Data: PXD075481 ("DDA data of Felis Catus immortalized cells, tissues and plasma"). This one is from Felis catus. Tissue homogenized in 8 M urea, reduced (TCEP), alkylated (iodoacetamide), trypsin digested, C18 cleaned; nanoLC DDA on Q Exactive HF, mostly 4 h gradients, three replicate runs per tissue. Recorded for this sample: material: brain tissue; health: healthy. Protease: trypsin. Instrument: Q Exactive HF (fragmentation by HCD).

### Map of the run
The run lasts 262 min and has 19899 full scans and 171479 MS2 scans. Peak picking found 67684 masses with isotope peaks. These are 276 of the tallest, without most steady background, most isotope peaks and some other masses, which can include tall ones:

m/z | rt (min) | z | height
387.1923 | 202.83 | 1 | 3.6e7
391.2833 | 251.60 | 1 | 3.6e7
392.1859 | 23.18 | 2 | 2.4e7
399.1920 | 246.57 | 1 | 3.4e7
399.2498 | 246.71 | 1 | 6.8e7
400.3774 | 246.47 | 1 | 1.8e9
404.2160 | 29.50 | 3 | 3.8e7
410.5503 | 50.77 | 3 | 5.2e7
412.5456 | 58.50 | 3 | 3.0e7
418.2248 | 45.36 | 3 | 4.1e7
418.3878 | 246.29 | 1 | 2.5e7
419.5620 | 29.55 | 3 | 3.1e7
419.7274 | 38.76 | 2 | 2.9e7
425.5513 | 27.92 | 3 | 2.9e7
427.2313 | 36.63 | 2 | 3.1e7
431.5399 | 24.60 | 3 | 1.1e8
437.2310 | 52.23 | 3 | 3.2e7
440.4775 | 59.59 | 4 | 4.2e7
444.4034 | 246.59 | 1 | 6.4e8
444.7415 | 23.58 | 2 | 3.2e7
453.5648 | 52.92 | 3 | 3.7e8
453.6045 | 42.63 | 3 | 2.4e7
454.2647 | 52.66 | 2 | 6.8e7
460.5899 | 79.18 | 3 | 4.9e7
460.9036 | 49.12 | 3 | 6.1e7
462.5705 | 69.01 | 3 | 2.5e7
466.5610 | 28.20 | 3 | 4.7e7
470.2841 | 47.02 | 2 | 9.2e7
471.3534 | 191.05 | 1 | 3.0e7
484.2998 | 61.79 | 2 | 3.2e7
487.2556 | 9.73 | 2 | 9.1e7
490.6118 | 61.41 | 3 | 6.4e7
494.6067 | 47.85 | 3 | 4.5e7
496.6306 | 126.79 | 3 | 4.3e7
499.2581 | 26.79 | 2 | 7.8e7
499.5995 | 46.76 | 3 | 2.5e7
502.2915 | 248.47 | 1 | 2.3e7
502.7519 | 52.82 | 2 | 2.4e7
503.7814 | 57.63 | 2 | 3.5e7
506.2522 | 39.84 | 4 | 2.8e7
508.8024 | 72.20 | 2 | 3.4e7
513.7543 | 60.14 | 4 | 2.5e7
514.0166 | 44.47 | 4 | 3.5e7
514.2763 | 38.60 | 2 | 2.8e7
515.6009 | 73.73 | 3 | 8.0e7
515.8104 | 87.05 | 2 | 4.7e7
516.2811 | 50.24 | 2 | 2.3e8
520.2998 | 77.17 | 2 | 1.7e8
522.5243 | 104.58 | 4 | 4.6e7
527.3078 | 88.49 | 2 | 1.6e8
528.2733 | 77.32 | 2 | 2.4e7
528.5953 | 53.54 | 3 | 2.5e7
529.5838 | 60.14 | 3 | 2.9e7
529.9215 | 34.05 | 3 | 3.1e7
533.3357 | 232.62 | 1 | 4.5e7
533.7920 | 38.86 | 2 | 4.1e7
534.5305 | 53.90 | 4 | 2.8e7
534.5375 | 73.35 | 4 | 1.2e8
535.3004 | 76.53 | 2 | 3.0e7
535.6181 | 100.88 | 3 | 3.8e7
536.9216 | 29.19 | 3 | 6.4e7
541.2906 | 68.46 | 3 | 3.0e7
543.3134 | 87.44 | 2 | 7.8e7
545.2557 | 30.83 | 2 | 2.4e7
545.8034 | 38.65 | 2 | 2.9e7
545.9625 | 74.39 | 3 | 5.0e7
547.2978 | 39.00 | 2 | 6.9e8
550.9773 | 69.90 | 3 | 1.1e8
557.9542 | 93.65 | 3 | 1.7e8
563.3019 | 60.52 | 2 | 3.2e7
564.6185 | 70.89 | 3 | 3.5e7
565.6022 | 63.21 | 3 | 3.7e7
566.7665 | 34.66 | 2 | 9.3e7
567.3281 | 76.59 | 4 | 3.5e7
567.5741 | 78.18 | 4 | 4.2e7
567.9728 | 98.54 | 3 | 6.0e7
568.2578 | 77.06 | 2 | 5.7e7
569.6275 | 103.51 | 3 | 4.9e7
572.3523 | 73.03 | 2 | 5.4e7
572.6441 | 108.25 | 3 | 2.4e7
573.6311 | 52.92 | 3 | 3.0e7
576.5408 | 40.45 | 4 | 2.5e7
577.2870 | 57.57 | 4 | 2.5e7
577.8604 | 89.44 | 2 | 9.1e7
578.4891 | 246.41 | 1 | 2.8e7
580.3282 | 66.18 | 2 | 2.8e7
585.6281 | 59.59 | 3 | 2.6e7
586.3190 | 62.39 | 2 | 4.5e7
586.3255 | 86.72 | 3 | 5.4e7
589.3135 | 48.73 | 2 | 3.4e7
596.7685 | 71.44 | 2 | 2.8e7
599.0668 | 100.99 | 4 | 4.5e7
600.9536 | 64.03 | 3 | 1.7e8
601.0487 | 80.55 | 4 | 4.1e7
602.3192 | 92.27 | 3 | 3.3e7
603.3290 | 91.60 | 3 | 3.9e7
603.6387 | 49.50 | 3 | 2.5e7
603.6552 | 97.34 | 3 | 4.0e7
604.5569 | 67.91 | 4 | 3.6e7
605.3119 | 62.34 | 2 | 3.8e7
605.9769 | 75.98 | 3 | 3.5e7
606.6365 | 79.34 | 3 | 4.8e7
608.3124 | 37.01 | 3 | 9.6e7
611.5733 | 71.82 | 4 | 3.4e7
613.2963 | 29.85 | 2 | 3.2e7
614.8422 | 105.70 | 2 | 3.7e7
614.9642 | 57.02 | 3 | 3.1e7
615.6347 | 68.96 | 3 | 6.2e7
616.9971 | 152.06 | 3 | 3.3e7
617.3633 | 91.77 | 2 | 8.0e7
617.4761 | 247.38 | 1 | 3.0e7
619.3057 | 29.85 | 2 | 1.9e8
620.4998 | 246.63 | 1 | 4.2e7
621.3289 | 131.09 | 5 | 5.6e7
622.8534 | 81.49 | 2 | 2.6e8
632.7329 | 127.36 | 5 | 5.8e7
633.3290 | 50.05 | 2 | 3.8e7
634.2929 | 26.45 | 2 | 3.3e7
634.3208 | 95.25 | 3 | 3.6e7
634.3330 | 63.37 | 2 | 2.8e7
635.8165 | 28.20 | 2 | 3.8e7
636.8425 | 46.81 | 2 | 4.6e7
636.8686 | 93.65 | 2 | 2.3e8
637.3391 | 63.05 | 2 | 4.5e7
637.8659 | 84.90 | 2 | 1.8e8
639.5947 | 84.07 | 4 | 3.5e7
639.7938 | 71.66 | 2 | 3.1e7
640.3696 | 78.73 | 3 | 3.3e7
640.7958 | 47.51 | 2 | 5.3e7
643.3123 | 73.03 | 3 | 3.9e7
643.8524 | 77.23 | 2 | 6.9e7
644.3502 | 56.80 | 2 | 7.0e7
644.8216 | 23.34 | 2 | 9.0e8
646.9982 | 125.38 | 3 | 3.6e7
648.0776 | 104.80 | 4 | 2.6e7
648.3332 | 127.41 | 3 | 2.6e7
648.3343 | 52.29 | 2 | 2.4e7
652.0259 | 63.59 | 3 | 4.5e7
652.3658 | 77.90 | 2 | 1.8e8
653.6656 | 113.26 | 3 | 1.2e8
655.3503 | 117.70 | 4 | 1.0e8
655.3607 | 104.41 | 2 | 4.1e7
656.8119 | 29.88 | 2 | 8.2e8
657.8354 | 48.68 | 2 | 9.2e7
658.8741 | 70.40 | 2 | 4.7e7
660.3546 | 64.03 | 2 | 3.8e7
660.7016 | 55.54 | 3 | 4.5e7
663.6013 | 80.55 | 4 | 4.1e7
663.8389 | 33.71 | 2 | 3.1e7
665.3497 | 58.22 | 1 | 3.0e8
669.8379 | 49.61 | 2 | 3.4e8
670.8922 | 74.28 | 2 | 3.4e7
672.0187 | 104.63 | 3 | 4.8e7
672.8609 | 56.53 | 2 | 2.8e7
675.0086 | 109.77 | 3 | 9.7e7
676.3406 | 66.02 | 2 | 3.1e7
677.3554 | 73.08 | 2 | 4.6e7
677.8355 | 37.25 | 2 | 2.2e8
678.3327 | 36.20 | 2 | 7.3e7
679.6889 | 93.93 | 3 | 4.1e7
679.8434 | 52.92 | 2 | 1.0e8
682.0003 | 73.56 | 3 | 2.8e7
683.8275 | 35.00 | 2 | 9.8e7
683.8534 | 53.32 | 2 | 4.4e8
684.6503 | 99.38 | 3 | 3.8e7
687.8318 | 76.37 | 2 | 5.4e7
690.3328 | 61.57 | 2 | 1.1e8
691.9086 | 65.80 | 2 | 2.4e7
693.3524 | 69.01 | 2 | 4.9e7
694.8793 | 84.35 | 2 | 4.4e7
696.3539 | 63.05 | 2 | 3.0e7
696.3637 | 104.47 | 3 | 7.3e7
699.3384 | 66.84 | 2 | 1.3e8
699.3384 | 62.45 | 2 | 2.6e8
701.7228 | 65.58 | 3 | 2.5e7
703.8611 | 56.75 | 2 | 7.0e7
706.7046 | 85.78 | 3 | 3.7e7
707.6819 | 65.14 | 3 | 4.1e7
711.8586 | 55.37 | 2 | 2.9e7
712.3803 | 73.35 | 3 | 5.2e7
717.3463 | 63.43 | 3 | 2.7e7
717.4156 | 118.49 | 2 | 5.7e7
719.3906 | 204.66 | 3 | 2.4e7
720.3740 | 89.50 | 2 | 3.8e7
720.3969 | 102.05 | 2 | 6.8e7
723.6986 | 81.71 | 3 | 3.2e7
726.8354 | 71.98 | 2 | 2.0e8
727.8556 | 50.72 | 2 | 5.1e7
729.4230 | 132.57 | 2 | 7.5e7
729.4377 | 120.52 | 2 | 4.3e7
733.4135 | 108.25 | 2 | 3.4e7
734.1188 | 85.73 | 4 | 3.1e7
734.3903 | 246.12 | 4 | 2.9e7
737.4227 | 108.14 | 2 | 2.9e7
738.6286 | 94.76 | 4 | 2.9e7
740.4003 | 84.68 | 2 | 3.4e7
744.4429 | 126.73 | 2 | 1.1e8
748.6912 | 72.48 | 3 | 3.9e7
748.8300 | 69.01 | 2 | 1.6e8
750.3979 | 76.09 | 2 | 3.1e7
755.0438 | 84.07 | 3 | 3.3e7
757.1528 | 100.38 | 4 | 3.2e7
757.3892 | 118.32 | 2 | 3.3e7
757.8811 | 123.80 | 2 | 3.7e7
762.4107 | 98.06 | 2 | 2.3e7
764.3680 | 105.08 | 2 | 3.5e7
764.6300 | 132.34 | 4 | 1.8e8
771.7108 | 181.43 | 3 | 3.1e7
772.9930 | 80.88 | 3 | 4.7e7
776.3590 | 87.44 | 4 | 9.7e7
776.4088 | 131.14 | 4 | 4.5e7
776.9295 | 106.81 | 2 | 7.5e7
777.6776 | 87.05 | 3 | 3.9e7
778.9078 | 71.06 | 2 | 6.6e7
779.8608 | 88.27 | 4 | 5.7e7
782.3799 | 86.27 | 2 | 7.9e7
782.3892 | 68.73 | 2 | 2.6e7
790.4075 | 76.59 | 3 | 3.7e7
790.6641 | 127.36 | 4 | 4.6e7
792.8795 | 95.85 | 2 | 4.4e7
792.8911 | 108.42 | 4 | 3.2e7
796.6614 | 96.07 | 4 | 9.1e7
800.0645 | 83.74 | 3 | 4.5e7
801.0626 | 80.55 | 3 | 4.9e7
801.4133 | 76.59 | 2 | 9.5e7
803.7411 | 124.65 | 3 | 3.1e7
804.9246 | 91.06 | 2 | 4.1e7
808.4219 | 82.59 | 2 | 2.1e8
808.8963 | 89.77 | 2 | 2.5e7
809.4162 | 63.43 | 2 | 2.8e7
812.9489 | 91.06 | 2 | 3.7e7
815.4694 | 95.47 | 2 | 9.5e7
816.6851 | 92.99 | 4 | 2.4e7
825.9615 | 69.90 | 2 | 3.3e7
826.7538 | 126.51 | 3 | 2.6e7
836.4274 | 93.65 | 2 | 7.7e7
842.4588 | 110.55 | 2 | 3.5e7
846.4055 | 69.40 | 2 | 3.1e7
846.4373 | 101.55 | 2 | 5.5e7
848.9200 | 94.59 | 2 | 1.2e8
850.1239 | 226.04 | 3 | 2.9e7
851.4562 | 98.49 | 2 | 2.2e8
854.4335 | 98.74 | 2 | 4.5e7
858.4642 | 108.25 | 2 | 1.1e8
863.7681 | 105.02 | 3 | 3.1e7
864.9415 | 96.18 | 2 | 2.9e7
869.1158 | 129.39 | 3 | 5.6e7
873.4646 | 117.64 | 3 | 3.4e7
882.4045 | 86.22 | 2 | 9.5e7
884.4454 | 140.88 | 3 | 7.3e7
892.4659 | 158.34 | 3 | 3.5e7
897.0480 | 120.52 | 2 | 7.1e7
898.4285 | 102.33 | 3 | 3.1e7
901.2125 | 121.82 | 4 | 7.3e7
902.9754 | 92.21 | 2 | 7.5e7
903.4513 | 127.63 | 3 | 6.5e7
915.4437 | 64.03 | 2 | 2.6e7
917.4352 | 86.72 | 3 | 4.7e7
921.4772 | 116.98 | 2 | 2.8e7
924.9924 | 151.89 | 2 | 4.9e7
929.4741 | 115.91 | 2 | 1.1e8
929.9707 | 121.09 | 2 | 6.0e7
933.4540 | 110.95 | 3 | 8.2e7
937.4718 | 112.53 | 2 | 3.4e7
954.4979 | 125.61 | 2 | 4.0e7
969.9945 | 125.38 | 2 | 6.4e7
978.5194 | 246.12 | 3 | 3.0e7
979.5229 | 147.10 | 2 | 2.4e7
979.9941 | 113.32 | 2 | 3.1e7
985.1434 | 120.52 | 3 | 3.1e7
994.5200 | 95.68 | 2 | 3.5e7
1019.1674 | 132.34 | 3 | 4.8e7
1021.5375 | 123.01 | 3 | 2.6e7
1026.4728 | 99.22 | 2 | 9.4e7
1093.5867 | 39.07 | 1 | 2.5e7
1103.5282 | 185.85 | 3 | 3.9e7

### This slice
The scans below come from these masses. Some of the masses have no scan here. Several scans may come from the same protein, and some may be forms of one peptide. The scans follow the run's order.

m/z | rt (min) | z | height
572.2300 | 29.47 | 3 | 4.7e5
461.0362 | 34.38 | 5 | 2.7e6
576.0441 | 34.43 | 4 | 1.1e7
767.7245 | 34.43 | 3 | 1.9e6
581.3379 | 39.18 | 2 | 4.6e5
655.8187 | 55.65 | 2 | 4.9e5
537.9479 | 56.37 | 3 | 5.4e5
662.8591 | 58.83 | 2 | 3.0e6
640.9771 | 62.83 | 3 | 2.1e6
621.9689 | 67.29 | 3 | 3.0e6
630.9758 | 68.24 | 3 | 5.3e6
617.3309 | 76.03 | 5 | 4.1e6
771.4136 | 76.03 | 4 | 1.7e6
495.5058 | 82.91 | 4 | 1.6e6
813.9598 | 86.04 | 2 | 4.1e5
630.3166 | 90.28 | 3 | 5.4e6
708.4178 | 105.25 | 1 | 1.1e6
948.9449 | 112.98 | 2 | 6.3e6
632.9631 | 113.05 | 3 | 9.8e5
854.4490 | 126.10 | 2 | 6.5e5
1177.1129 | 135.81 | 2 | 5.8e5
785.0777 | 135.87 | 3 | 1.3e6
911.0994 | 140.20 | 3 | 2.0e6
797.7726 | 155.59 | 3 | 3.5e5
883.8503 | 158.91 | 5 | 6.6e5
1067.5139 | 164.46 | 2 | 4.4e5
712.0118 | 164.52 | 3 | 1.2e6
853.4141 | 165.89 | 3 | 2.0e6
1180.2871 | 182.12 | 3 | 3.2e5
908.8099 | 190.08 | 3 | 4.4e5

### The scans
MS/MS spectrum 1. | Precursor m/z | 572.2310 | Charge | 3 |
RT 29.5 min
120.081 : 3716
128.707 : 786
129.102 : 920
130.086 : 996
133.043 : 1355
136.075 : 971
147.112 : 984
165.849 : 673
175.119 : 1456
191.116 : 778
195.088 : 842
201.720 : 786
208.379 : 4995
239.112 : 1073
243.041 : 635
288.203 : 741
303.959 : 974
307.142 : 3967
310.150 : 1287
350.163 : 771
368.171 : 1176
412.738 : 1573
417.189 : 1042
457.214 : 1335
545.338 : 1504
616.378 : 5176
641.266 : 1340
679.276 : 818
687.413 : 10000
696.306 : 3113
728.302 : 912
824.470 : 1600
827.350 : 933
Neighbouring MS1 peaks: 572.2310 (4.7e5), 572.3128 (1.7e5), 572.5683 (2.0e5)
Sequence: MVHGTDSC(+57.02)MNFQC(+57.02)K (0.99)
From: SPARC like 1 (SPARCL1, A0ABI7YN95)
Labelled peaks: y1 147.11; y2 307.14; y5 696.31; y6 827.35; b3 368.17; b6 641.27; b7 728.30; y1-H2O 129.10; y1-NH3 130.09; y3-H2O 417.19; y5-NH3 679.28; b3-H2O 350.16; Imm-F 120.08; Imm-C(cam) 133.04

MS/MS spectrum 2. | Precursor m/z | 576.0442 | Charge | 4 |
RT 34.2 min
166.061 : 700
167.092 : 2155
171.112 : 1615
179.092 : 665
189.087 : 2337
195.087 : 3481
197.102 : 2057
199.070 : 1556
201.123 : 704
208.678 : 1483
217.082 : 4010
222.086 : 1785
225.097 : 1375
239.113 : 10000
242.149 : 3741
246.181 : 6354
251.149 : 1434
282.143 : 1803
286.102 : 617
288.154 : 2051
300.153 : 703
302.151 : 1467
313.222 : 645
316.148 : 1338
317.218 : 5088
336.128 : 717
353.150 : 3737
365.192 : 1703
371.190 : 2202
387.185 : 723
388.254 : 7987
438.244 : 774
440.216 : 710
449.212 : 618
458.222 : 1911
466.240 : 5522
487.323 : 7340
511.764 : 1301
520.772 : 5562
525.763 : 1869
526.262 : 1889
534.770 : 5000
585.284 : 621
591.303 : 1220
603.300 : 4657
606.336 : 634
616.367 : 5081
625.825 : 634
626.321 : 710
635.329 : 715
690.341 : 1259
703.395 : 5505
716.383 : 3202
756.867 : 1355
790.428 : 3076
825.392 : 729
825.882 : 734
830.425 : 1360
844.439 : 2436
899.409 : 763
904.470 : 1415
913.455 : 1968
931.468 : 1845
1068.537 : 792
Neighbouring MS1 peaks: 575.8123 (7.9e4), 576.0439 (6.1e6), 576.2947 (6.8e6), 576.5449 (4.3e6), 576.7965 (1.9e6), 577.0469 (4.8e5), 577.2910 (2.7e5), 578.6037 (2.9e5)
Sequence: THNLHIQSHISENSSEVAAVK (0.99)
From: Guanine deaminase (GDA, A0ABI7ZYE6)
Labelled peaks: y2 246.18; y3 317.22; y4 388.25; y5 487.32; y6 616.37; y7 703.40; y8 790.43; y9 904.47; b2 239.11; b4 466.24; b5 603.30; b5²⁺ 302.15; b6 716.38; b7 844.44; b8 931.47; b9 1068.54; b9²⁺ 534.77; b3-NH3 336.13; b4-NH3 449.21; b5-H2O 585.28; b8-H2O 913.46; b9-H2O²⁺ 525.76; b9-NH3²⁺ 526.26; b11-H2O²⁺ 625.83; b11-NH3²⁺ 626.32; b12-H2O²⁺ 690.34; b16-NH3²⁺ 899.41; a4 438.24; internal-VA 171.11; internal-SE-CO 189.09; internal-SH-CO 197.10; internal-SE-H2O 199.07; internal-IS 201.12; internal-SE 217.08; internal-SH 225.10; internal-IQ 242.15; internal-LH 251.15; internal-EVA-H2O 282.14; internal-EVA 300.15; internal-SEV 316.15; internal-HNL 365.19; internal-EVAA 371.19; internal-SEVA 387.19

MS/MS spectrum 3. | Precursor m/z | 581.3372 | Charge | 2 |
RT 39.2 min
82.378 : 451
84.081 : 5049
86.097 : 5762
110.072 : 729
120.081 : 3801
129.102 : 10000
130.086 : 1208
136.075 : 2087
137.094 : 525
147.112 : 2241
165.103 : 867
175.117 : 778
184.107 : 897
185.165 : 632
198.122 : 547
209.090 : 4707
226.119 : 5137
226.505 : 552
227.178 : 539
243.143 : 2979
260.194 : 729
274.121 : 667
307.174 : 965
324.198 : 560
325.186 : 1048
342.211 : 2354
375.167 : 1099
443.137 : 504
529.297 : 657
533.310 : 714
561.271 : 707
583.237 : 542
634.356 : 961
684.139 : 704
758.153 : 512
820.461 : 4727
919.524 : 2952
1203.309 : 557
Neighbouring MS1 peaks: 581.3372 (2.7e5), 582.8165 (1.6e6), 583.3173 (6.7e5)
Sequence: NKVSVTC(+57.02)LIK (0.99)
From: IgG constant region (A0A291NHF4)
Labelled peaks: y1 147.11; y2 260.19; y4 533.31; y5 634.36; y7 820.46; y8 919.52; b2 243.14; b3 342.21; y1-H2O 129.10; y1-NH3 130.09; b2-NH3 226.12; b3-H2O 324.20; b3-NH3 325.19; internal-C(+57.02)L 274.12; internal-TC(+57.02)L 375.17; Imm-K-NH3 84.08; Imm-L/I 86.10

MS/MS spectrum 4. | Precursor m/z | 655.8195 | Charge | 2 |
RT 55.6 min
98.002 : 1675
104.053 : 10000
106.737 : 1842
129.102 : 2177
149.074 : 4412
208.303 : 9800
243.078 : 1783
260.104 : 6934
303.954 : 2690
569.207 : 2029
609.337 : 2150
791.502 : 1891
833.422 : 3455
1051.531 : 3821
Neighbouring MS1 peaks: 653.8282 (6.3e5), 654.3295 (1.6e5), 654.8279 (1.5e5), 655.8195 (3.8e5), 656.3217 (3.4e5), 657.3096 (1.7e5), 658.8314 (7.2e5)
Sequence: MQAFSHSFSIR (0.90)
From: Tumor protein D52 (TPD52, A0ABI7W8N9)
Labelled peaks: y5 609.34; y7 833.42; y9 1051.53; b2 260.10; b2-NH3 243.08; Imm-M 104.05

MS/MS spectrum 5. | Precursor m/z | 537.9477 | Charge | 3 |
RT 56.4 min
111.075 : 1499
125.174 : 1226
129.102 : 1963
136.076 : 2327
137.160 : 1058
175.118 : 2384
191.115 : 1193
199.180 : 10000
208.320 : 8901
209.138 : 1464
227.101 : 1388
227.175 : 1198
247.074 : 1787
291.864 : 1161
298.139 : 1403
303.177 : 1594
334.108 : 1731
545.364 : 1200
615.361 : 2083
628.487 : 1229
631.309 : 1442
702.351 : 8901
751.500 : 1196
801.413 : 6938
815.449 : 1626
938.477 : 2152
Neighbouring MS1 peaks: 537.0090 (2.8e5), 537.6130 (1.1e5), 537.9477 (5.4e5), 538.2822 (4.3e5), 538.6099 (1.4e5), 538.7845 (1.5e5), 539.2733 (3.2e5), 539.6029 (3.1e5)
Sequence: LIMDSLHVAAQEQR picked at isotope +1 (0.99)
From: Dynamin-type G domain-containing protein (MFN2, A0ABI8AIN0)
Labelled peaks: y1 175.12; y2 303.18; y5 631.31; y6 702.35; y7 801.41; y8 938.48; b2 227.18; a2 199.18; internal-MD 247.07; internal-MDS 334.11

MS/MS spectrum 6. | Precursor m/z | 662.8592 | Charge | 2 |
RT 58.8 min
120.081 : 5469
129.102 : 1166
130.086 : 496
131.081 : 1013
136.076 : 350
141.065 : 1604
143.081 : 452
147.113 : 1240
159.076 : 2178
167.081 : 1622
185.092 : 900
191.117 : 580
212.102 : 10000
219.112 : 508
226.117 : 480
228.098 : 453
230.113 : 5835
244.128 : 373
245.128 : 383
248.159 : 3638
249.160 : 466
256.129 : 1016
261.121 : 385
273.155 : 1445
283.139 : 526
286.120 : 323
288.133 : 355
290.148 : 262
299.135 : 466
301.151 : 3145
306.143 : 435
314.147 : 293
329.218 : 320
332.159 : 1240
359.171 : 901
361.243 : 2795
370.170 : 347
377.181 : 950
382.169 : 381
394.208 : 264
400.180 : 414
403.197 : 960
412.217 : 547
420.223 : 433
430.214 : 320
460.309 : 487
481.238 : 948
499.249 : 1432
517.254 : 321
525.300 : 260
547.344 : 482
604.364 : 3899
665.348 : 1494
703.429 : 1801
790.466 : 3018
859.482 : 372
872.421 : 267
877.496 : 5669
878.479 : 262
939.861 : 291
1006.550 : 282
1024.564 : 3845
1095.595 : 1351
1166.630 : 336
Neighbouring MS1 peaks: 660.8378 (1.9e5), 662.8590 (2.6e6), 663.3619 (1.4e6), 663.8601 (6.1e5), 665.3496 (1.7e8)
Sequence: ASAAFSSVGSVITK (0.99)
From: Tumor protein D52 (TPD52, A0ABI7W8N9)
Labelled peaks: y1 147.11; y2 248.16; y3 361.24; y4 460.31; y5 547.34; y6 604.36; y7 703.43; y8 790.47; y9 877.50; y10 1024.56; y11 1095.60; y12 1166.63; b2 159.08; b3 230.11; b4 301.15; y1-H2O 129.10; y1-NH3 130.09; y9-H2O 859.48; y10-H2O 1006.55; b2-H2O 141.07; b3-H2O 212.10; b4-H2O 283.14; a2 131.08; a4 273.16; internal-AA 143.08; internal-AF-CO 191.12; internal-AF 219.11; internal-SVG-H2O 226.12; internal-SVG 244.13; internal-AFS-H2O 288.13; internal-AAF 290.15; internal-AFS 306.14; internal-SAAF 377.18; Imm-F 120.08

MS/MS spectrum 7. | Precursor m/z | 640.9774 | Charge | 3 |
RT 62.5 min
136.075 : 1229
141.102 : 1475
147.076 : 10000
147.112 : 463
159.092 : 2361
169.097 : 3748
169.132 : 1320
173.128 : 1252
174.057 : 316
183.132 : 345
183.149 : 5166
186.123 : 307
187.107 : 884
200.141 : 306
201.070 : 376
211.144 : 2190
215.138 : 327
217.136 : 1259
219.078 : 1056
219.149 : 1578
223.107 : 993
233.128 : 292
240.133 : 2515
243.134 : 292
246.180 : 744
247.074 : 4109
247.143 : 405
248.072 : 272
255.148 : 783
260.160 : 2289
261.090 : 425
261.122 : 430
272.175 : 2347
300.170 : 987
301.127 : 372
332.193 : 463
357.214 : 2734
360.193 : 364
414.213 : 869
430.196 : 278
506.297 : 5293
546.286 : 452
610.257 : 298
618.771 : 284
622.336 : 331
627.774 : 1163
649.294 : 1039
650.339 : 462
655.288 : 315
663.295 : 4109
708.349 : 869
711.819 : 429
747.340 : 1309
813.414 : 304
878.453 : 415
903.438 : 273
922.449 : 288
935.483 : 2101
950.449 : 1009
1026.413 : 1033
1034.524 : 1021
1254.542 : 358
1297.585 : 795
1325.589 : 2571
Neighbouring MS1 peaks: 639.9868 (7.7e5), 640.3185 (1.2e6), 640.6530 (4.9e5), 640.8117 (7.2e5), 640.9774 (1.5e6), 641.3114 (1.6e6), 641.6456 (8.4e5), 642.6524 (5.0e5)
Sequence: WLNVHYHC(+57.02)SGAPAAPLQ (0.99)
From: a variant or close relative of calcium/calmodulin-dependent protein kinase (CAMK2B, A0ABI7XGT9)
Labelled peaks: y1 147.08; y2 260.16; y3 357.21; b2 300.17; b3 414.21; b5 650.34; b10 1254.54; b10²⁺ 627.77; b11 1325.59; b11²⁺ 663.30; b12²⁺ 711.82; b13²⁺ 747.34; y2-NH3 243.13; b10-H2O²⁺ 618.77; a2 272.18; a11 1297.59; internal-AP-CO 141.10; internal-AP 169.10; internal-PL-CO 183.15; internal-PL 211.14; internal-APA 240.13; internal-C(+57.02)S 248.07; internal-HY 301.13; Imm-Y 136.08; Imm-W 159.09

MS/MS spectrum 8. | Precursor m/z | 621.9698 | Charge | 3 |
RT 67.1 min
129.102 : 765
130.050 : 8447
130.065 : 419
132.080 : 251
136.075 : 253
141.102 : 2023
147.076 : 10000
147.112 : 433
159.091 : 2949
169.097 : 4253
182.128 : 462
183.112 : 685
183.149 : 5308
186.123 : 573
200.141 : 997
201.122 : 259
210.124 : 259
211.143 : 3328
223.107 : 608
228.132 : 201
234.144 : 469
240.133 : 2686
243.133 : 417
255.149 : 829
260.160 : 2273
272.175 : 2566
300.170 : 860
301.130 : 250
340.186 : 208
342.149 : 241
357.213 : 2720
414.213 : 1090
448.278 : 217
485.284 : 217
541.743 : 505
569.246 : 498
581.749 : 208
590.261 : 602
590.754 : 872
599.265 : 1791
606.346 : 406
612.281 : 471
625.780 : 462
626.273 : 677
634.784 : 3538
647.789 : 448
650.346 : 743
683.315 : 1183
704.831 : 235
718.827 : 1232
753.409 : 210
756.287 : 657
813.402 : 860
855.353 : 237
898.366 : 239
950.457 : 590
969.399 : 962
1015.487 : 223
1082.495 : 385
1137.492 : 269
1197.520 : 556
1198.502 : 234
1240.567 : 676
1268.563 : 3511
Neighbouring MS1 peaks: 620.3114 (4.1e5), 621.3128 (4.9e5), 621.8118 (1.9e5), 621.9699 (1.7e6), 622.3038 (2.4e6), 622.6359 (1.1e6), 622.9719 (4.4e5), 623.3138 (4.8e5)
Against scan 7, the neutral mass is about 57.02 Da lighter. The peaks in common include scan 7's b2, b3, b5, y1, y2 and y3. Moved by the same mass, divided by the ion's charge: scan 7's b10 to 1197.52, b10²⁺ to 599.27, b11 to 1268.56, b11²⁺ to 634.78, b12²⁺ to 683.32.
Sequence: WLNVHYHCSGAPAAPLQ (0.99)
From: a variant or close relative of calcium/calmodulin-dependent protein kinase (CAMK2B, A0ABI7XGT9)
Labelled peaks: y1 147.08; y2 260.16; y3 357.21; b2 300.17; b3 414.21; b5 650.35; b6 813.40; b7 950.46; b10 1197.52; b10²⁺ 599.27; b11 1268.56; b11²⁺ 634.78; b12²⁺ 683.32; b13²⁺ 718.83; y1-NH3 130.05; y2-NH3 243.13; y3-NH3 340.19; b10-H2O²⁺ 590.26; b10-NH3²⁺ 590.75; b11-H2O²⁺ 625.78; b11-NH3²⁺ 626.27; a2 272.18; a11 1240.57; internal-AP-CO 141.10; internal-AP 169.10; internal-PL-CO 183.15; internal-LN-CO 200.14; internal-PL 211.14; internal-LN 228.13; internal-APA 240.13; internal-HY 301.13; Imm-Y 136.08; Imm-W 159.09

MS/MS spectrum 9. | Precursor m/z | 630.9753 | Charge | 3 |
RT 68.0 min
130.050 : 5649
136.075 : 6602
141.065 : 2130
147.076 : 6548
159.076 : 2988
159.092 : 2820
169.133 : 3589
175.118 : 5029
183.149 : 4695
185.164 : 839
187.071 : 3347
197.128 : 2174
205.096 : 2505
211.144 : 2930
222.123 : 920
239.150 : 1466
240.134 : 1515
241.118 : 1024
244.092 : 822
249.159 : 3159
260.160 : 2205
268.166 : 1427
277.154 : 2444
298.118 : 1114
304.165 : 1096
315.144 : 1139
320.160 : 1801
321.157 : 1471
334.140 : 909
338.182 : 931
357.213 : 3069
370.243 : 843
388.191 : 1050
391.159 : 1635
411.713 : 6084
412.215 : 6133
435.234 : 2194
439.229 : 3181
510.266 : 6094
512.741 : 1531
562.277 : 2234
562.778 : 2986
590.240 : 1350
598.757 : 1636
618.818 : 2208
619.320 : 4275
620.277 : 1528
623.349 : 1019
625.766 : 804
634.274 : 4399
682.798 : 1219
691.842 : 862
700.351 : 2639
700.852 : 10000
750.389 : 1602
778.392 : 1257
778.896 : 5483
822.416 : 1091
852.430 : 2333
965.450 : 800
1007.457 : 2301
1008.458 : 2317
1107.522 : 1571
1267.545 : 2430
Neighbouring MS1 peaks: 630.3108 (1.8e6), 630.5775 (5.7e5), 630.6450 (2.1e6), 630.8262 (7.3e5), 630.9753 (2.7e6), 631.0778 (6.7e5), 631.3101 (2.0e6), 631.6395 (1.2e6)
Sequence: WQNVHFHCSGAPVAPLQ (0.90)
From: calcium/calmodulin-dependent protein kinase (CAMK2B, A0ABI7XGT9)
Labelled peaks: y1 147.08; y2 260.16; y3 357.21; b2 315.14; b10²⁺ 598.76; b11 1267.55; b11²⁺ 634.27; b12²⁺ 682.80; y1-NH3 130.05; b2-NH3 298.12; b10-NH3²⁺ 590.24; b11-NH3²⁺ 625.77; internal-APV 268.17; Imm-W 159.09

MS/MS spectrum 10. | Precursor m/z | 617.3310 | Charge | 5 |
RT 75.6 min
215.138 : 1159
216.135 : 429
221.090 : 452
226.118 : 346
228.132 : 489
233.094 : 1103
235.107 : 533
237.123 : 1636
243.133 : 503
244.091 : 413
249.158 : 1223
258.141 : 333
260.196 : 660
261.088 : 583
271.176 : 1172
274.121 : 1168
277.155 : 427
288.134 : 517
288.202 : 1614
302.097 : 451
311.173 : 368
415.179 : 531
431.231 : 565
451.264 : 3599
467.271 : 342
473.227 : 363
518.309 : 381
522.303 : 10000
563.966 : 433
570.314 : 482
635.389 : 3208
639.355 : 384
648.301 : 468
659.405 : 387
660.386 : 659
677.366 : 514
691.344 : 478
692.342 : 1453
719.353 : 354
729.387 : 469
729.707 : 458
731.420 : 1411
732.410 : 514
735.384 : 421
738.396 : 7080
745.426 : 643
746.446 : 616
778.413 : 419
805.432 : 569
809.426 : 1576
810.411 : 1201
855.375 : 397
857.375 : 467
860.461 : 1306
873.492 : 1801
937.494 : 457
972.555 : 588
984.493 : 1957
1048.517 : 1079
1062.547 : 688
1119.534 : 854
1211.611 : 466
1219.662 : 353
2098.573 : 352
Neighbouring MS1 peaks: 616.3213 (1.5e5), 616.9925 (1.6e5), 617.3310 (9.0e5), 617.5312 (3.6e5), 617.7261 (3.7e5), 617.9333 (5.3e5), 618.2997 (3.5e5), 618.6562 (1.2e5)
Sequence: NSKPIHTTILNPHVHVIGEDAACIAYIR (0.90)
From: calcium/calmodulin-dependent protein kinase (CAMK2B, A0ABI7XGT9)
Labelled peaks: y2 288.20; y3 451.26; y4 522.30; y5 635.39; y6 738.40; y7 809.43; y20³⁺ 735.38; b6 677.37; b7 778.41; b11 1219.66; b15³⁺ 563.97; y2-NH3 271.18; b8-H2O²⁺ 431.23; internal-TI 215.14; internal-LN 228.13; internal-AY 235.11; internal-YI-CO 249.16; internal-YI 277.16; internal-ACI 288.13; internal-GED 302.10; internal-IGED 415.18; internal-PHVHV 570.31

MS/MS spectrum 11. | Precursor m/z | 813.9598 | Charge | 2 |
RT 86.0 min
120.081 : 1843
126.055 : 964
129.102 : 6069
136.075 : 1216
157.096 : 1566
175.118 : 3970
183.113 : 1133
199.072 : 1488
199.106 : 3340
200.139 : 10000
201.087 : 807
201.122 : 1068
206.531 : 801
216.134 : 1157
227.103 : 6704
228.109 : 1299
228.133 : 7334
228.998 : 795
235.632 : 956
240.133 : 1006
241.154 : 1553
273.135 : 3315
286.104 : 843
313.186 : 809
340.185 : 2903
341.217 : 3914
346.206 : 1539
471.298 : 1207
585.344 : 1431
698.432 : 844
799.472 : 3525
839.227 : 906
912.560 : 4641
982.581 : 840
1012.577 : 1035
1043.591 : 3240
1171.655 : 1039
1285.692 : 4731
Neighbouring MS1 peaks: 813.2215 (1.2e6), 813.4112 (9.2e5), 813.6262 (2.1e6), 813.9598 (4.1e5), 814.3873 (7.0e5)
Sequence: unidentified

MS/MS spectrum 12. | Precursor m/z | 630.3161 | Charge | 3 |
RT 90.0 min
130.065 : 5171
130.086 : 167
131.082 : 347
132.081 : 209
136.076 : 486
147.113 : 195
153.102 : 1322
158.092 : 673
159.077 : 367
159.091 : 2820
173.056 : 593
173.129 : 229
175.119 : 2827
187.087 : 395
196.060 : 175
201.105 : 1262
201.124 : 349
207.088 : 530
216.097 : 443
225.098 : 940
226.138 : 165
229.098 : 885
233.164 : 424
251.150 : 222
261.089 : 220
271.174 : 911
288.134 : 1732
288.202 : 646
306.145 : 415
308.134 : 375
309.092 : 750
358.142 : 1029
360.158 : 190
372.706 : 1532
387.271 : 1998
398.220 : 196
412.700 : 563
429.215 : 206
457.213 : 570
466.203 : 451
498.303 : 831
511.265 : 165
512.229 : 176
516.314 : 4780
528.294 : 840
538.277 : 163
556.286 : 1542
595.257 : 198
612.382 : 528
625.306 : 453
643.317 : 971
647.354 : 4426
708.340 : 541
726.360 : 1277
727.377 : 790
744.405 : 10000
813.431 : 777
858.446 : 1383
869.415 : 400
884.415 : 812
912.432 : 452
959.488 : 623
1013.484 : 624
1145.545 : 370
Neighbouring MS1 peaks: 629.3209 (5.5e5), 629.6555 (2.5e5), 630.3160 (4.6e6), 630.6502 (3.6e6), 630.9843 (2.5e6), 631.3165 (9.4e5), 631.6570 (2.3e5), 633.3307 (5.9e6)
Sequence: GTFIHSTWTNPMEVLR (0.99)
From: Guanine deaminase (GDA, A0ABI7ZYE6)
Labelled peaks: y1 175.12; y2 288.20; y3 387.27; y4 516.31; y5 647.35; y6 744.41; y6²⁺ 372.71; y7 858.45; y8 959.49; b2 159.08; b3 306.15; b5 556.29; b6 643.32; b10 1145.55; y1-NH3 158.09; y2-NH3 271.17; y4-H2O 498.30; y6-NH3 727.38; b3-H2O 288.13; b5-H2O 538.28; b6-H2O 625.31; b7-H2O 726.36; b8-H2O 912.43; b9-H2O 1013.48; a2 131.08; a5 528.29; internal-PM-CO 201.11; internal-HS-H2O 207.09; internal-TN 216.10; internal-HS 225.10; internal-PM 229.10; internal-IH 251.15; internal-ME 261.09; internal-PME 358.14; internal-MEV 360.16; internal-FIH 398.22; internal-PMEV 457.21; Imm-W 159.09

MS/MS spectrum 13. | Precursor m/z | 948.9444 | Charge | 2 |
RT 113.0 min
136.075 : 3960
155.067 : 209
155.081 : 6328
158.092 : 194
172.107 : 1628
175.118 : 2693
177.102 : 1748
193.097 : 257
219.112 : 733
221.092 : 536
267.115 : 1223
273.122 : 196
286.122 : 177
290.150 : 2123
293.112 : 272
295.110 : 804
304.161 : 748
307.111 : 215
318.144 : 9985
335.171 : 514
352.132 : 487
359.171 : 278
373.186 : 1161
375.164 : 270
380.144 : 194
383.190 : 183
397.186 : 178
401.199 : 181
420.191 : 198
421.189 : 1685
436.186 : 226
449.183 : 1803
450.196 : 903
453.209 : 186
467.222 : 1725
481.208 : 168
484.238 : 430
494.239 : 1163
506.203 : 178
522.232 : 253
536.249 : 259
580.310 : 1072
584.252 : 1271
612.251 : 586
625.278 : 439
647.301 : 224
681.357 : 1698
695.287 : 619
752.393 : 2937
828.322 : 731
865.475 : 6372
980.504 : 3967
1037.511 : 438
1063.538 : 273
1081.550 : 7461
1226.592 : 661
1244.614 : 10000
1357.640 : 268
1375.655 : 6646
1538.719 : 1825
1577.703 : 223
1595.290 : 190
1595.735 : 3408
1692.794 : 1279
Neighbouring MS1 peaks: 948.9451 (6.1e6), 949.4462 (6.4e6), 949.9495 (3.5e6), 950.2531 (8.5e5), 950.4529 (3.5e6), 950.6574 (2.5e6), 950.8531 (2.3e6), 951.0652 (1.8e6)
Sequence: GFPGYMYTDLATIYER (0.99)
From: V-type proton ATPase subunit B, brain isoform (PGM1, A0ABI7ZMF7)
Labelled peaks: y1 175.12; y2 304.16; y3 467.22; y4 580.31; y5 681.36; y6 752.39; y7 865.48; y8 980.50; y9 1081.55; y10 1244.61; y11 1375.66; y12 1538.72; y13 1595.74; y14 1692.79; b4 359.17; b5 522.23; y1-NH3 158.09; y3-NH3 450.20; y9-H2O 1063.54; y11-H2O 1357.64; a2 177.10; a5 494.24; internal-PG 155.08; internal-GY-CO 193.10; internal-GY 221.09; internal-YM-CO 267.12; internal-YE 293.11; internal-YM 295.11; internal-PGY 318.14; internal-GYM 352.13; internal-YTD 380.14; internal-PGYM 449.18; internal-PGYMY 612.25; Imm-Y 136.08

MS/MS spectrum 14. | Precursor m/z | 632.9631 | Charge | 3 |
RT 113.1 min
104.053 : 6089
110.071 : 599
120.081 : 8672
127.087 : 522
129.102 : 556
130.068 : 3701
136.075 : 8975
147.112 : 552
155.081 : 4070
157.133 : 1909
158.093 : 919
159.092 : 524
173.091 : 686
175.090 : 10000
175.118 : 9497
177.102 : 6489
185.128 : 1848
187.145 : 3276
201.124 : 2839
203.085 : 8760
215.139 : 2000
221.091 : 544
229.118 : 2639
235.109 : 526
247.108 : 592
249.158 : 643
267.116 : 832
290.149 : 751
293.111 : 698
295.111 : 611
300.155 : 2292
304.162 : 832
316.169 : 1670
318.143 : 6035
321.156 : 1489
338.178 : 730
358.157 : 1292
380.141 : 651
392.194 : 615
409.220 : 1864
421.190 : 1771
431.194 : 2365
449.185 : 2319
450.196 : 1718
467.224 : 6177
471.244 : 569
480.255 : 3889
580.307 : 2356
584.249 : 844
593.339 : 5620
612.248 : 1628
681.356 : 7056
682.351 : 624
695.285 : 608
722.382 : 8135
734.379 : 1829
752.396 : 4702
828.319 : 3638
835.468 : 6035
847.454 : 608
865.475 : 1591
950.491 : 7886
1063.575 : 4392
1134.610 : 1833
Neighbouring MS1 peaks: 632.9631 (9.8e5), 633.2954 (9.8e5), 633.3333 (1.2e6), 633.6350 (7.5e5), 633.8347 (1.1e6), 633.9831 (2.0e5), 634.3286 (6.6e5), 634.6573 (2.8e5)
The same neutral mass as scan 13, in a different charge state and at about the same time. Recurring here: scan 13's y1, y2, y3, y4, y5, y6 and y7.
Sequence: GFPGYMYTDLATIYER (0.90)
From: V-type proton ATPase subunit B, brain isoform (PGM1, A0ABI7ZMF7)
Labelled peaks: y1 175.12; y2 304.16; y3 467.22; y4 580.31; y5 681.36; y6 752.40; y7 865.48; y1-NH3 158.09; y3-NH3 450.20; y6-H2O 734.38; y7-H2O 847.45; a2 177.10; internal-DLA 300.16; internal-PGY 318.14; internal-YTD 380.14; internal-PGYM 449.19; internal-PGYMY 612.25; Imm-M 104.05; Imm-F 120.08; Imm-Y 136.08
Likely interfering peptide: MALDIEIAAYR, 2+, precursor 633.33. Ions: b2 203.09; b3 316.17; y3 409.22; b4 431.19; y4 480.26; y5 593.34; y6 722.38; y7 835.47; y8 950.49; y9 1063.58; y10 1134.61

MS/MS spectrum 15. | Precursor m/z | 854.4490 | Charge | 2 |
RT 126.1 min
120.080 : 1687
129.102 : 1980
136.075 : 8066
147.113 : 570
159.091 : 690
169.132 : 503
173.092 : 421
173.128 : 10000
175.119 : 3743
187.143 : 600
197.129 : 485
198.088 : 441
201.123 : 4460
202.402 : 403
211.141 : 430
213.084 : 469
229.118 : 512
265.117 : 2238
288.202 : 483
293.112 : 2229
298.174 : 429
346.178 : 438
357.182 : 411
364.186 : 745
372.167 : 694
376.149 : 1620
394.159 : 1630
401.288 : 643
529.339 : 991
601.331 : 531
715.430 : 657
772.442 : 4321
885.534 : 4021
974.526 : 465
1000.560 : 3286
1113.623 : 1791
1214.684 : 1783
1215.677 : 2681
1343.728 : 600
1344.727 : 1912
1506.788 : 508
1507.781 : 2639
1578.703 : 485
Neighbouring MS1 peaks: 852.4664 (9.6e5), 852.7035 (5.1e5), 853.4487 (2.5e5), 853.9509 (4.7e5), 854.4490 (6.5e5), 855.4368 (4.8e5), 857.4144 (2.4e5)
Sequence: TVYETLDIGWQLLR picked at isotope +1 (0.45); anything else (0.55)
From: V-type proton ATPase subunit B, brain isoform (PGM1, A0ABI7ZMF7), if the peptide is right
Labelled peaks: y1 175.12; y2 288.20; y3 401.29; y4 529.34; y5 715.43; y6 772.44; y7 885.53; y8 1000.56; y9 1113.62; y10 1214.68; y11 1343.73; y12 1506.79; b2 201.12; b3 364.19; b3-H2O 346.18; a2 173.13; internal-LD 229.12; internal-YE-CO 265.12; internal-YE 293.11; internal-GWQ 372.17; internal-YET-H2O 376.15; internal-YET 394.16; Imm-Y 136.08; Imm-W 159.09; y11 M+1 1344.73; y12 M+1 1507.78

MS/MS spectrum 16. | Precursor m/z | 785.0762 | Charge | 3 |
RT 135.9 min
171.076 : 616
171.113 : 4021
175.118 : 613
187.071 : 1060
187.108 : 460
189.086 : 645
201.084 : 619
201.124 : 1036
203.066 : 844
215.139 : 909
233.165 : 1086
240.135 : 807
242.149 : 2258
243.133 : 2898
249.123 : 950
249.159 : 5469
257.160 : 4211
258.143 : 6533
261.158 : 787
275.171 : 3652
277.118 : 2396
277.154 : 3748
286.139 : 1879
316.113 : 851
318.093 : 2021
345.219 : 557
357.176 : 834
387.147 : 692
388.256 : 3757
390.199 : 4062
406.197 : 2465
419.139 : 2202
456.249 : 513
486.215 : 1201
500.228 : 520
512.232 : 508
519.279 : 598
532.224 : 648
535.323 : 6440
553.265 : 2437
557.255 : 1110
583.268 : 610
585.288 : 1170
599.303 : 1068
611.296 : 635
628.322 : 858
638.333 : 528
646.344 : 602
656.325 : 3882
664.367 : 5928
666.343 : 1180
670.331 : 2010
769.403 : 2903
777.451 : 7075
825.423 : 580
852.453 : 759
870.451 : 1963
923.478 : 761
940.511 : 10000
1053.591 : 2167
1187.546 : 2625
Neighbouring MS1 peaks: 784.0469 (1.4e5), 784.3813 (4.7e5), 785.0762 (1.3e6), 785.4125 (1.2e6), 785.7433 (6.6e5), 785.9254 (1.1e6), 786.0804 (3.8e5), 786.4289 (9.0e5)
Sequence: AVVGEEALTSDDLLYLEFLQK (0.99)
From: V-type proton ATPase subunit B, brain isoform (PGM1, A0ABI7ZMF7)
Labelled peaks: y2 275.17; y3 388.26; y4 535.32; y5 664.37; y6 777.45; y7 940.51; y8 1053.59; b2 171.11; b5 456.25; b6 585.29; b7 656.33; b8 769.40; b9 870.45; b12 1187.55; y2-H2O 257.16; y2-NH3 258.14; y7-NH3 923.48; b9-H2O 852.45; internal-TS-H2O 171.08; internal-GE 187.07; internal-TS 189.09; internal-SD 203.07; internal-LT 215.14; internal-FL-CO 233.17; internal-LQ 242.15; internal-LE 243.13; internal-EF-CO 249.12; internal-LY-CO 249.16; internal-FL 261.16; internal-EF 277.12; internal-LY 277.15; internal-VGE 286.14; internal-GEE 316.11; internal-SDD 318.09; internal-YLE 406.20; internal-TSDD 419.14; internal-LYLE 519.28; internal-YLEF 553.27

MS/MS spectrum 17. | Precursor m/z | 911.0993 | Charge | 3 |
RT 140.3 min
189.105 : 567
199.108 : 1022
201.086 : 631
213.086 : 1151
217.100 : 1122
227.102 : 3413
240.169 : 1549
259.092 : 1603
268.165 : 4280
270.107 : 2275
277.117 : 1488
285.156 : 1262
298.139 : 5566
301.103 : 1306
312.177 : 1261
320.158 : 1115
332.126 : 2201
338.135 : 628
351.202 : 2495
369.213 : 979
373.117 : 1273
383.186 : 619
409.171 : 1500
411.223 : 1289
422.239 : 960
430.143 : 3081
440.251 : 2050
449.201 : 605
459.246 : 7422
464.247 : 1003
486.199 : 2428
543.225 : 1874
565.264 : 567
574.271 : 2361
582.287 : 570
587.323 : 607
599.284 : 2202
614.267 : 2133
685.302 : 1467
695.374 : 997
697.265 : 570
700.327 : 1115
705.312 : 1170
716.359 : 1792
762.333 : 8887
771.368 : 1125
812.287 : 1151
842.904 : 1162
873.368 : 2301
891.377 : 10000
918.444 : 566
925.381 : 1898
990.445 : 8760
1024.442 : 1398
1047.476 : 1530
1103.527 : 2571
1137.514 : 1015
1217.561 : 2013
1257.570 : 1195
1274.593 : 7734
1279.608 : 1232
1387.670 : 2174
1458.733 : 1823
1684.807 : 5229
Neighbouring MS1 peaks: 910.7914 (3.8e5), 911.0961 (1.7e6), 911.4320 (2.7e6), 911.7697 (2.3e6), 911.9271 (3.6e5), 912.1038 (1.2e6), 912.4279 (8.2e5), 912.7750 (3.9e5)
Sequence: ICDPGLTAFEPEALGNLVEGMDFHR (0.99)
From: a variant or close relative of calcium/calmodulin-dependent protein kinase (CAMK2B, A0ABI7XGT9)
Labelled peaks: y2 312.18; y3 459.25; y4 574.27; y5 705.31; y6 762.33; y7 891.38; y8 990.45; y9 1103.53; y10 1217.56; y11 1274.59; y12 1387.67; y15 1684.81; y15²⁺ 842.90; b2 217.10; b3 332.13; b5 486.20; b6 599.28; b7 700.33; b8 771.37; b9 918.44; b10 1047.48; y7-H2O 873.37; y11-NH3 1257.57; a2 189.11; internal-EP-CO 199.11; internal-EA 201.09; internal-DP 213.09; internal-EP 227.10; internal-PGL 268.17; internal-DPG 270.11; internal-FE 277.12; internal-LGN 285.16; internal-PEA 298.14; internal-TAF 320.16; internal-PGLT 369.21; internal-CDPG 373.12; internal-PEAL 411.22; internal-PGLTA 440.25; internal-TAFE 449.20; internal-PEALGN 582.29

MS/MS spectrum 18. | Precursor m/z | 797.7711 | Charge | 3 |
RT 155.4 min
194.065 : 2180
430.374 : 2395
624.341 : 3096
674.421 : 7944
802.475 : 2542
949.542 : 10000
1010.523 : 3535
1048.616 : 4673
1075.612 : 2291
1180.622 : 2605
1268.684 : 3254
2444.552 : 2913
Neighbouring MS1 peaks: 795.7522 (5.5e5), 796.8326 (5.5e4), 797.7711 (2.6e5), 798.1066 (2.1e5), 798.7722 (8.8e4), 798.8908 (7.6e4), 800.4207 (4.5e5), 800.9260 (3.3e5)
Sequence: LRDPAAVASELGYVFQAITLTR (0.90)
From: Uroporphyrinogen decarboxylase (UROD, A0ABI7ZV93)
Labelled peaks: y6 674.42; y7 802.48; y8 949.54; y9 1048.62; y11 1268.68; b6 624.34; b10 1010.52; b12 1180.62

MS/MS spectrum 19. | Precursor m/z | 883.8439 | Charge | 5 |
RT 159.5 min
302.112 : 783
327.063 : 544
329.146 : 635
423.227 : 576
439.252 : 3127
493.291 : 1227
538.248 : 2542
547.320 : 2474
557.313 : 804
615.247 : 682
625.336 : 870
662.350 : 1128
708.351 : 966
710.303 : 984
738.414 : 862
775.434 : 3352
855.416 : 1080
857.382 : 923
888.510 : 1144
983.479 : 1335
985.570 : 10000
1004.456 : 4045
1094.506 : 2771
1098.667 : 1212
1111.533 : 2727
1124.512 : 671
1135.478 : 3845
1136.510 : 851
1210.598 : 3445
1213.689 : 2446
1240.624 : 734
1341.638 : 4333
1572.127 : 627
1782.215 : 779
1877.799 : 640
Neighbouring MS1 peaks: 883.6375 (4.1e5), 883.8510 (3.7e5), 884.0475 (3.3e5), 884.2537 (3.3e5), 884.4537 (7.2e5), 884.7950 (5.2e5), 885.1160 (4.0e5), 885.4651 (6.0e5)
Sequence: ELSNHEFFMPGLVDTHIHAAQYSFAGSNVDLPLLDWLTK picked at isotope +2 (0.75); ELSNHEFFMPGLVDTHIHAAQYSFAGSN(+0.98)VDLPLLDWLTK picked at isotope +1 (0.10); anything else (0.15)
The 1 Da shift has two readings: isotope or deamidation.
From: Guanine deaminase (GDA, A0ABI7ZYE6)
Labelled peaks, taking the likeliest candidate: y4 547.32; y5 662.35; y6 775.43; y7 888.51; y8 985.57; y8²⁺ 493.29; y9 1098.67; y10 1213.69; b6 710.30; b7 857.38; b8 1004.46; b9 1135.48; internal-DW 302.11; internal-NVD 329.15; internal-DLPL 439.25; internal-PLLDW 625.34; internal-PLLDWL 738.41

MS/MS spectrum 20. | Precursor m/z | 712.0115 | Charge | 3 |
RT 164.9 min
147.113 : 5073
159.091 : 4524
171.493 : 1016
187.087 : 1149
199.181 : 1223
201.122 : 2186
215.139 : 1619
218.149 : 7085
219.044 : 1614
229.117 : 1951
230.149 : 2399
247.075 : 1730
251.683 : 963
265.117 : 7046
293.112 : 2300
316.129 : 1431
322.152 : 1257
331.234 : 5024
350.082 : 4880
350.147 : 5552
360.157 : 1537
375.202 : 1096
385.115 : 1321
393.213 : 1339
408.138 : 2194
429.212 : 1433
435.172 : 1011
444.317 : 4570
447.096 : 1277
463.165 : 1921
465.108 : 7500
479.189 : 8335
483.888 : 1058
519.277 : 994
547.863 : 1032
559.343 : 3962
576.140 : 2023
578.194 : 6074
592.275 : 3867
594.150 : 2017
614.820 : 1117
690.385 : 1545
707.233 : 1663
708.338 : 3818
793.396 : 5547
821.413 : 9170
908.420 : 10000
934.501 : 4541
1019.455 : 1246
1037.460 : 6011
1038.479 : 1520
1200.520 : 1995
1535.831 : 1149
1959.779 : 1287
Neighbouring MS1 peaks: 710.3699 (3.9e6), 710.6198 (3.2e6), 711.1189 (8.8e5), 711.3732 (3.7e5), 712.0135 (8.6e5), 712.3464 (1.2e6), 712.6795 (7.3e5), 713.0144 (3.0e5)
Sequence: TKYWELIYEDCMDLIAK (0.99)
From: Citrate synthase (CS, A0ABI7ZYG6)
Labelled peaks: y1 147.11; y2 218.15; y3 331.23; y4 444.32; y5 559.34; y6 690.39; y7 793.40; y8 908.42; y9 1037.46; y10 1200.52; b2 230.15; b3 393.21; b5 708.34; b6 821.41; b7 934.50; y2-NH3 201.12; y9-H2O 1019.46; b3-H2O 375.20; internal-DC 219.04; internal-DL 229.12; internal-MD 247.08; internal-YE-CO 265.12; internal-YE 293.11; internal-WE 316.13; internal-YW-CO 322.15; internal-DCM 350.08; internal-YW 350.15; internal-MDL 360.16; internal-YED 408.14; internal-WEL 429.21; internal-CMDL 463.17; internal-DCMD 465.11; internal-YWE 479.19; internal-ELIY 519.28; internal-YWEL 592.28; Imm-W 159.09

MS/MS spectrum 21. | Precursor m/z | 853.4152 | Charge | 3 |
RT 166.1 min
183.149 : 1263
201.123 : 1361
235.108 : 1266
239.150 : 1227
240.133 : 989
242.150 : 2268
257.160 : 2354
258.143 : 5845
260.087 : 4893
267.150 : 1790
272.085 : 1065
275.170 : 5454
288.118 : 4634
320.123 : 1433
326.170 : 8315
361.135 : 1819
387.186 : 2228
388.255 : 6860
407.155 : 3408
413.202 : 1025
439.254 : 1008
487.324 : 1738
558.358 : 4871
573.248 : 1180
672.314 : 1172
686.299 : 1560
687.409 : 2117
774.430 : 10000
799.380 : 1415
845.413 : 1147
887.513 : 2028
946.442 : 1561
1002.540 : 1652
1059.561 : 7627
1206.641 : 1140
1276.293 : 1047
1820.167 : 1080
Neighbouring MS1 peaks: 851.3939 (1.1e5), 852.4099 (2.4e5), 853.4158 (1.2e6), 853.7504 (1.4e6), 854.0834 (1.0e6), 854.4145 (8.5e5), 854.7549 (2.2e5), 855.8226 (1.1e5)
Sequence: ASDSPIDLFSGDFFGDLSEAVIQK (0.99)
From: Guanine deaminase (GDA, A0ABI7ZYE6)
Labelled peaks: y2 275.17; y3 388.26; y4 487.32; y5 558.36; y6 687.41; y7 774.43; y8 887.51; y9 1002.54; y10 1059.56; y11 1206.64; b4 361.14; b7 686.30; b8 799.38; b9 946.44; y2-H2O 257.16; y2-NH3 258.14; internal-LS 201.12; internal-FS 235.11; internal-IQ 242.15; internal-SGD 260.09; internal-SEA 288.12; internal-GDF 320.12; internal-PID 326.17; internal-SEAV 387.19; internal-FSGD 407.16; internal-DSPI 413.20; internal-PIDL 439.25

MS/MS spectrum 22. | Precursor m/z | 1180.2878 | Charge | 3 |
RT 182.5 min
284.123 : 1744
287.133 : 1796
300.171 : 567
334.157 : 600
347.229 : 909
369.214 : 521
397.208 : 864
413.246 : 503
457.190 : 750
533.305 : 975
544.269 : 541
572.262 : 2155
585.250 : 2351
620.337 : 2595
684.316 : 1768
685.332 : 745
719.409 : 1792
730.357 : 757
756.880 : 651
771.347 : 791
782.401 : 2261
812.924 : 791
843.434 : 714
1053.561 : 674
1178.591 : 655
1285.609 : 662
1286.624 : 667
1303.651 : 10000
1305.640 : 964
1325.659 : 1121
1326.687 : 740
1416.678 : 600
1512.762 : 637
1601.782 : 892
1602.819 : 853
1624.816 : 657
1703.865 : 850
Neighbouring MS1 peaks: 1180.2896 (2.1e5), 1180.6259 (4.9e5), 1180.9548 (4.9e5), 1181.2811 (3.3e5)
Sequence: AKGGEEPLPEGLFWLLVTGQIPTEEQVSWLSK (0.90)
From: Citrate synthase (CS, A0ABI7ZYG6)
Labelled peaks: y3 347.23; y4 533.31; y5 620.34; y6 719.41; y11 1303.65; y14 1601.78; b6 572.26; b8 782.40; b12 1178.59; b13 1325.66; b15 1624.82; b15²⁺ 812.92; y9-H2O²⁺ 544.27; y11-NH3 1286.62; y15-NH3²⁺ 843.43; b20-NH3²⁺ 1053.56; internal-PEG 284.12; internal-TGQ 287.13; internal-WL 300.17; internal-LPEG 397.21; internal-PTEE 457.19; internal-PTEEQ 585.25; internal-PTEEQV 684.32; internal-PEGLFW 730.36

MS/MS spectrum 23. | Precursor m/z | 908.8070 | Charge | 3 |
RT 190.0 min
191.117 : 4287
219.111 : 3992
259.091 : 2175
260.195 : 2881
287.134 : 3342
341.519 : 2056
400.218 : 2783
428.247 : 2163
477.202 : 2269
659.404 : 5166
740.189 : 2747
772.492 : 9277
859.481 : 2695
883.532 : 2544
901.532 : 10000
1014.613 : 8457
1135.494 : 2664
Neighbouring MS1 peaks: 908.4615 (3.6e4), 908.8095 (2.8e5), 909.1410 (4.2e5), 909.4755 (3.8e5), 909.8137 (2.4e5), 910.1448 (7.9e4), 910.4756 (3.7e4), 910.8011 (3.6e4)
Sequence: AFEEWNKTELDSFLIEITANILK (0.90)
From: 6-phosphogluconate dehydrogenase, decarboxylating (PGD, A0ABI8A0Y7)
Labelled peaks: y2 260.20; y6 659.40; y7 772.49; y8 901.53; y9 1014.61; b2 219.11; b9 1135.49; a2 191.12; internal-EE 259.09; internal-TAN 287.13; internal-ITAN 400.22

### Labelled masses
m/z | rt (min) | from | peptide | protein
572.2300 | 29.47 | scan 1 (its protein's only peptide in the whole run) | MVHGTDSC(+57.02)MNFQC(+57.02)K | SPARCL1 (rests on one peptide)
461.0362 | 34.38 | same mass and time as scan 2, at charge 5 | THNLHIQSHISENSSEVAAVK | GDA
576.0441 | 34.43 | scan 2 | THNLHIQSHISENSSEVAAVK | GDA
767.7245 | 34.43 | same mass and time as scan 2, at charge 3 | THNLHIQSHISENSSEVAAVK | GDA
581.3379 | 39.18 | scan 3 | NKVSVTC(+57.02)LIK | IgG constant region (A0A291NHF4)
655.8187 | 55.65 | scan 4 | MQAFSHSFSIR | TPD52
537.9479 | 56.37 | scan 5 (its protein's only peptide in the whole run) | LIMDSLHVAAQEQR picked at isotope +1 | MFN2 (rests on one peptide)
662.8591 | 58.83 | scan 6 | ASAAFSSVGSVITK | TPD52
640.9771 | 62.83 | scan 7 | WLNVHYHC(+57.02)SGAPAAPLQ | a variant or close relative of CAMK2B
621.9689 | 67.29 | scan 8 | WLNVHYHCSGAPAAPLQ | a variant or close relative of CAMK2B
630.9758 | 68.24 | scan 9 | WQNVHFHCSGAPVAPLQ | CAMK2B
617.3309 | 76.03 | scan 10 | NSKPIHTTILNPHVHVIGEDAACIAYIR | CAMK2B
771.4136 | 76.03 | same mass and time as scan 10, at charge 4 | NSKPIHTTILNPHVHVIGEDAACIAYIR | CAMK2B
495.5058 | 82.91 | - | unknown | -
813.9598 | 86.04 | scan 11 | unknown | -
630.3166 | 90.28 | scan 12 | GTFIHSTWTNPMEVLR | GDA
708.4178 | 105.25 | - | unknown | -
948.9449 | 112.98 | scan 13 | GFPGYMYTDLATIYER | PGM1
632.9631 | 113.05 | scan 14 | GFPGYMYTDLATIYER | PGM1
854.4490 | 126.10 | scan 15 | TVYETLDIGWQLLR picked at isotope +1 (only a guess) | PGM1, if the peptide is right
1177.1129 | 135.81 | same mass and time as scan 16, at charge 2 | AVVGEEALTSDDLLYLEFLQK | PGM1
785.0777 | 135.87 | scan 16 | AVVGEEALTSDDLLYLEFLQK | PGM1
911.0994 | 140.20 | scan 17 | ICDPGLTAFEPEALGNLVEGMDFHR | a variant or close relative of CAMK2B
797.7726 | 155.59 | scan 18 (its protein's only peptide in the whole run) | LRDPAAVASELGYVFQAITLTR | UROD (rests on one peptide)
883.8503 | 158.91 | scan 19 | ELSNHEFFMPGLVDTHIHAAQYSFAGSNVDLPLLDWLTK picked at isotope +2 (uncertain) | GDA
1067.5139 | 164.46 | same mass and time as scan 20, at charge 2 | TKYWELIYEDCMDLIAK | Citrate synthase (A0ABI7ZYG6)
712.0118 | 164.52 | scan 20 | TKYWELIYEDCMDLIAK | Citrate synthase (A0ABI7ZYG6)
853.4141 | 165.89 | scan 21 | ASDSPIDLFSGDFFGDLSEAVIQK | GDA
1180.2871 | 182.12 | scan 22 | AKGGEEPLPEGLFWLLVTGQIPTEEQVSWLSK | Citrate synthase (A0ABI7ZYG6)
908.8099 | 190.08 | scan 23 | AFEEWNKTELDSFLIEITANILK | PGD

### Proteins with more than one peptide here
- Scans 2, 12, 19 and 21: 4 peptides of Guanine deaminase (GDA, A0ABI7ZYE6). These scans cover residues 15-30, 67-105, 232-252 and 404-427 of its 454 residues.
- Scans 4 and 6: 2 peptides of Tumor protein D52 (TPD52, A0ABI7W8N9). These scans cover residues 242-255 and 262-272 of its 338 residues.
- Scans 7, 8, 9, 10 and 17: 4 peptides of calcium/calmodulin-dependent protein kinase (CAMK2B, A0ABI7XGT9) or of its close relatives.
- Scans 13, 14 and 16: 2 peptides of V-type proton ATPase subunit B, brain isoform (PGM1, A0ABI7ZMF7). These scans cover residues 480-495 and 595-615 of its 669 residues. Scan 15 may belong here too.
- Scans 20 and 22: 2 peptides of Citrate synthase (CS, A0ABI7ZYG6). These scans cover residues 122-153 and 206-222 of its 480 residues.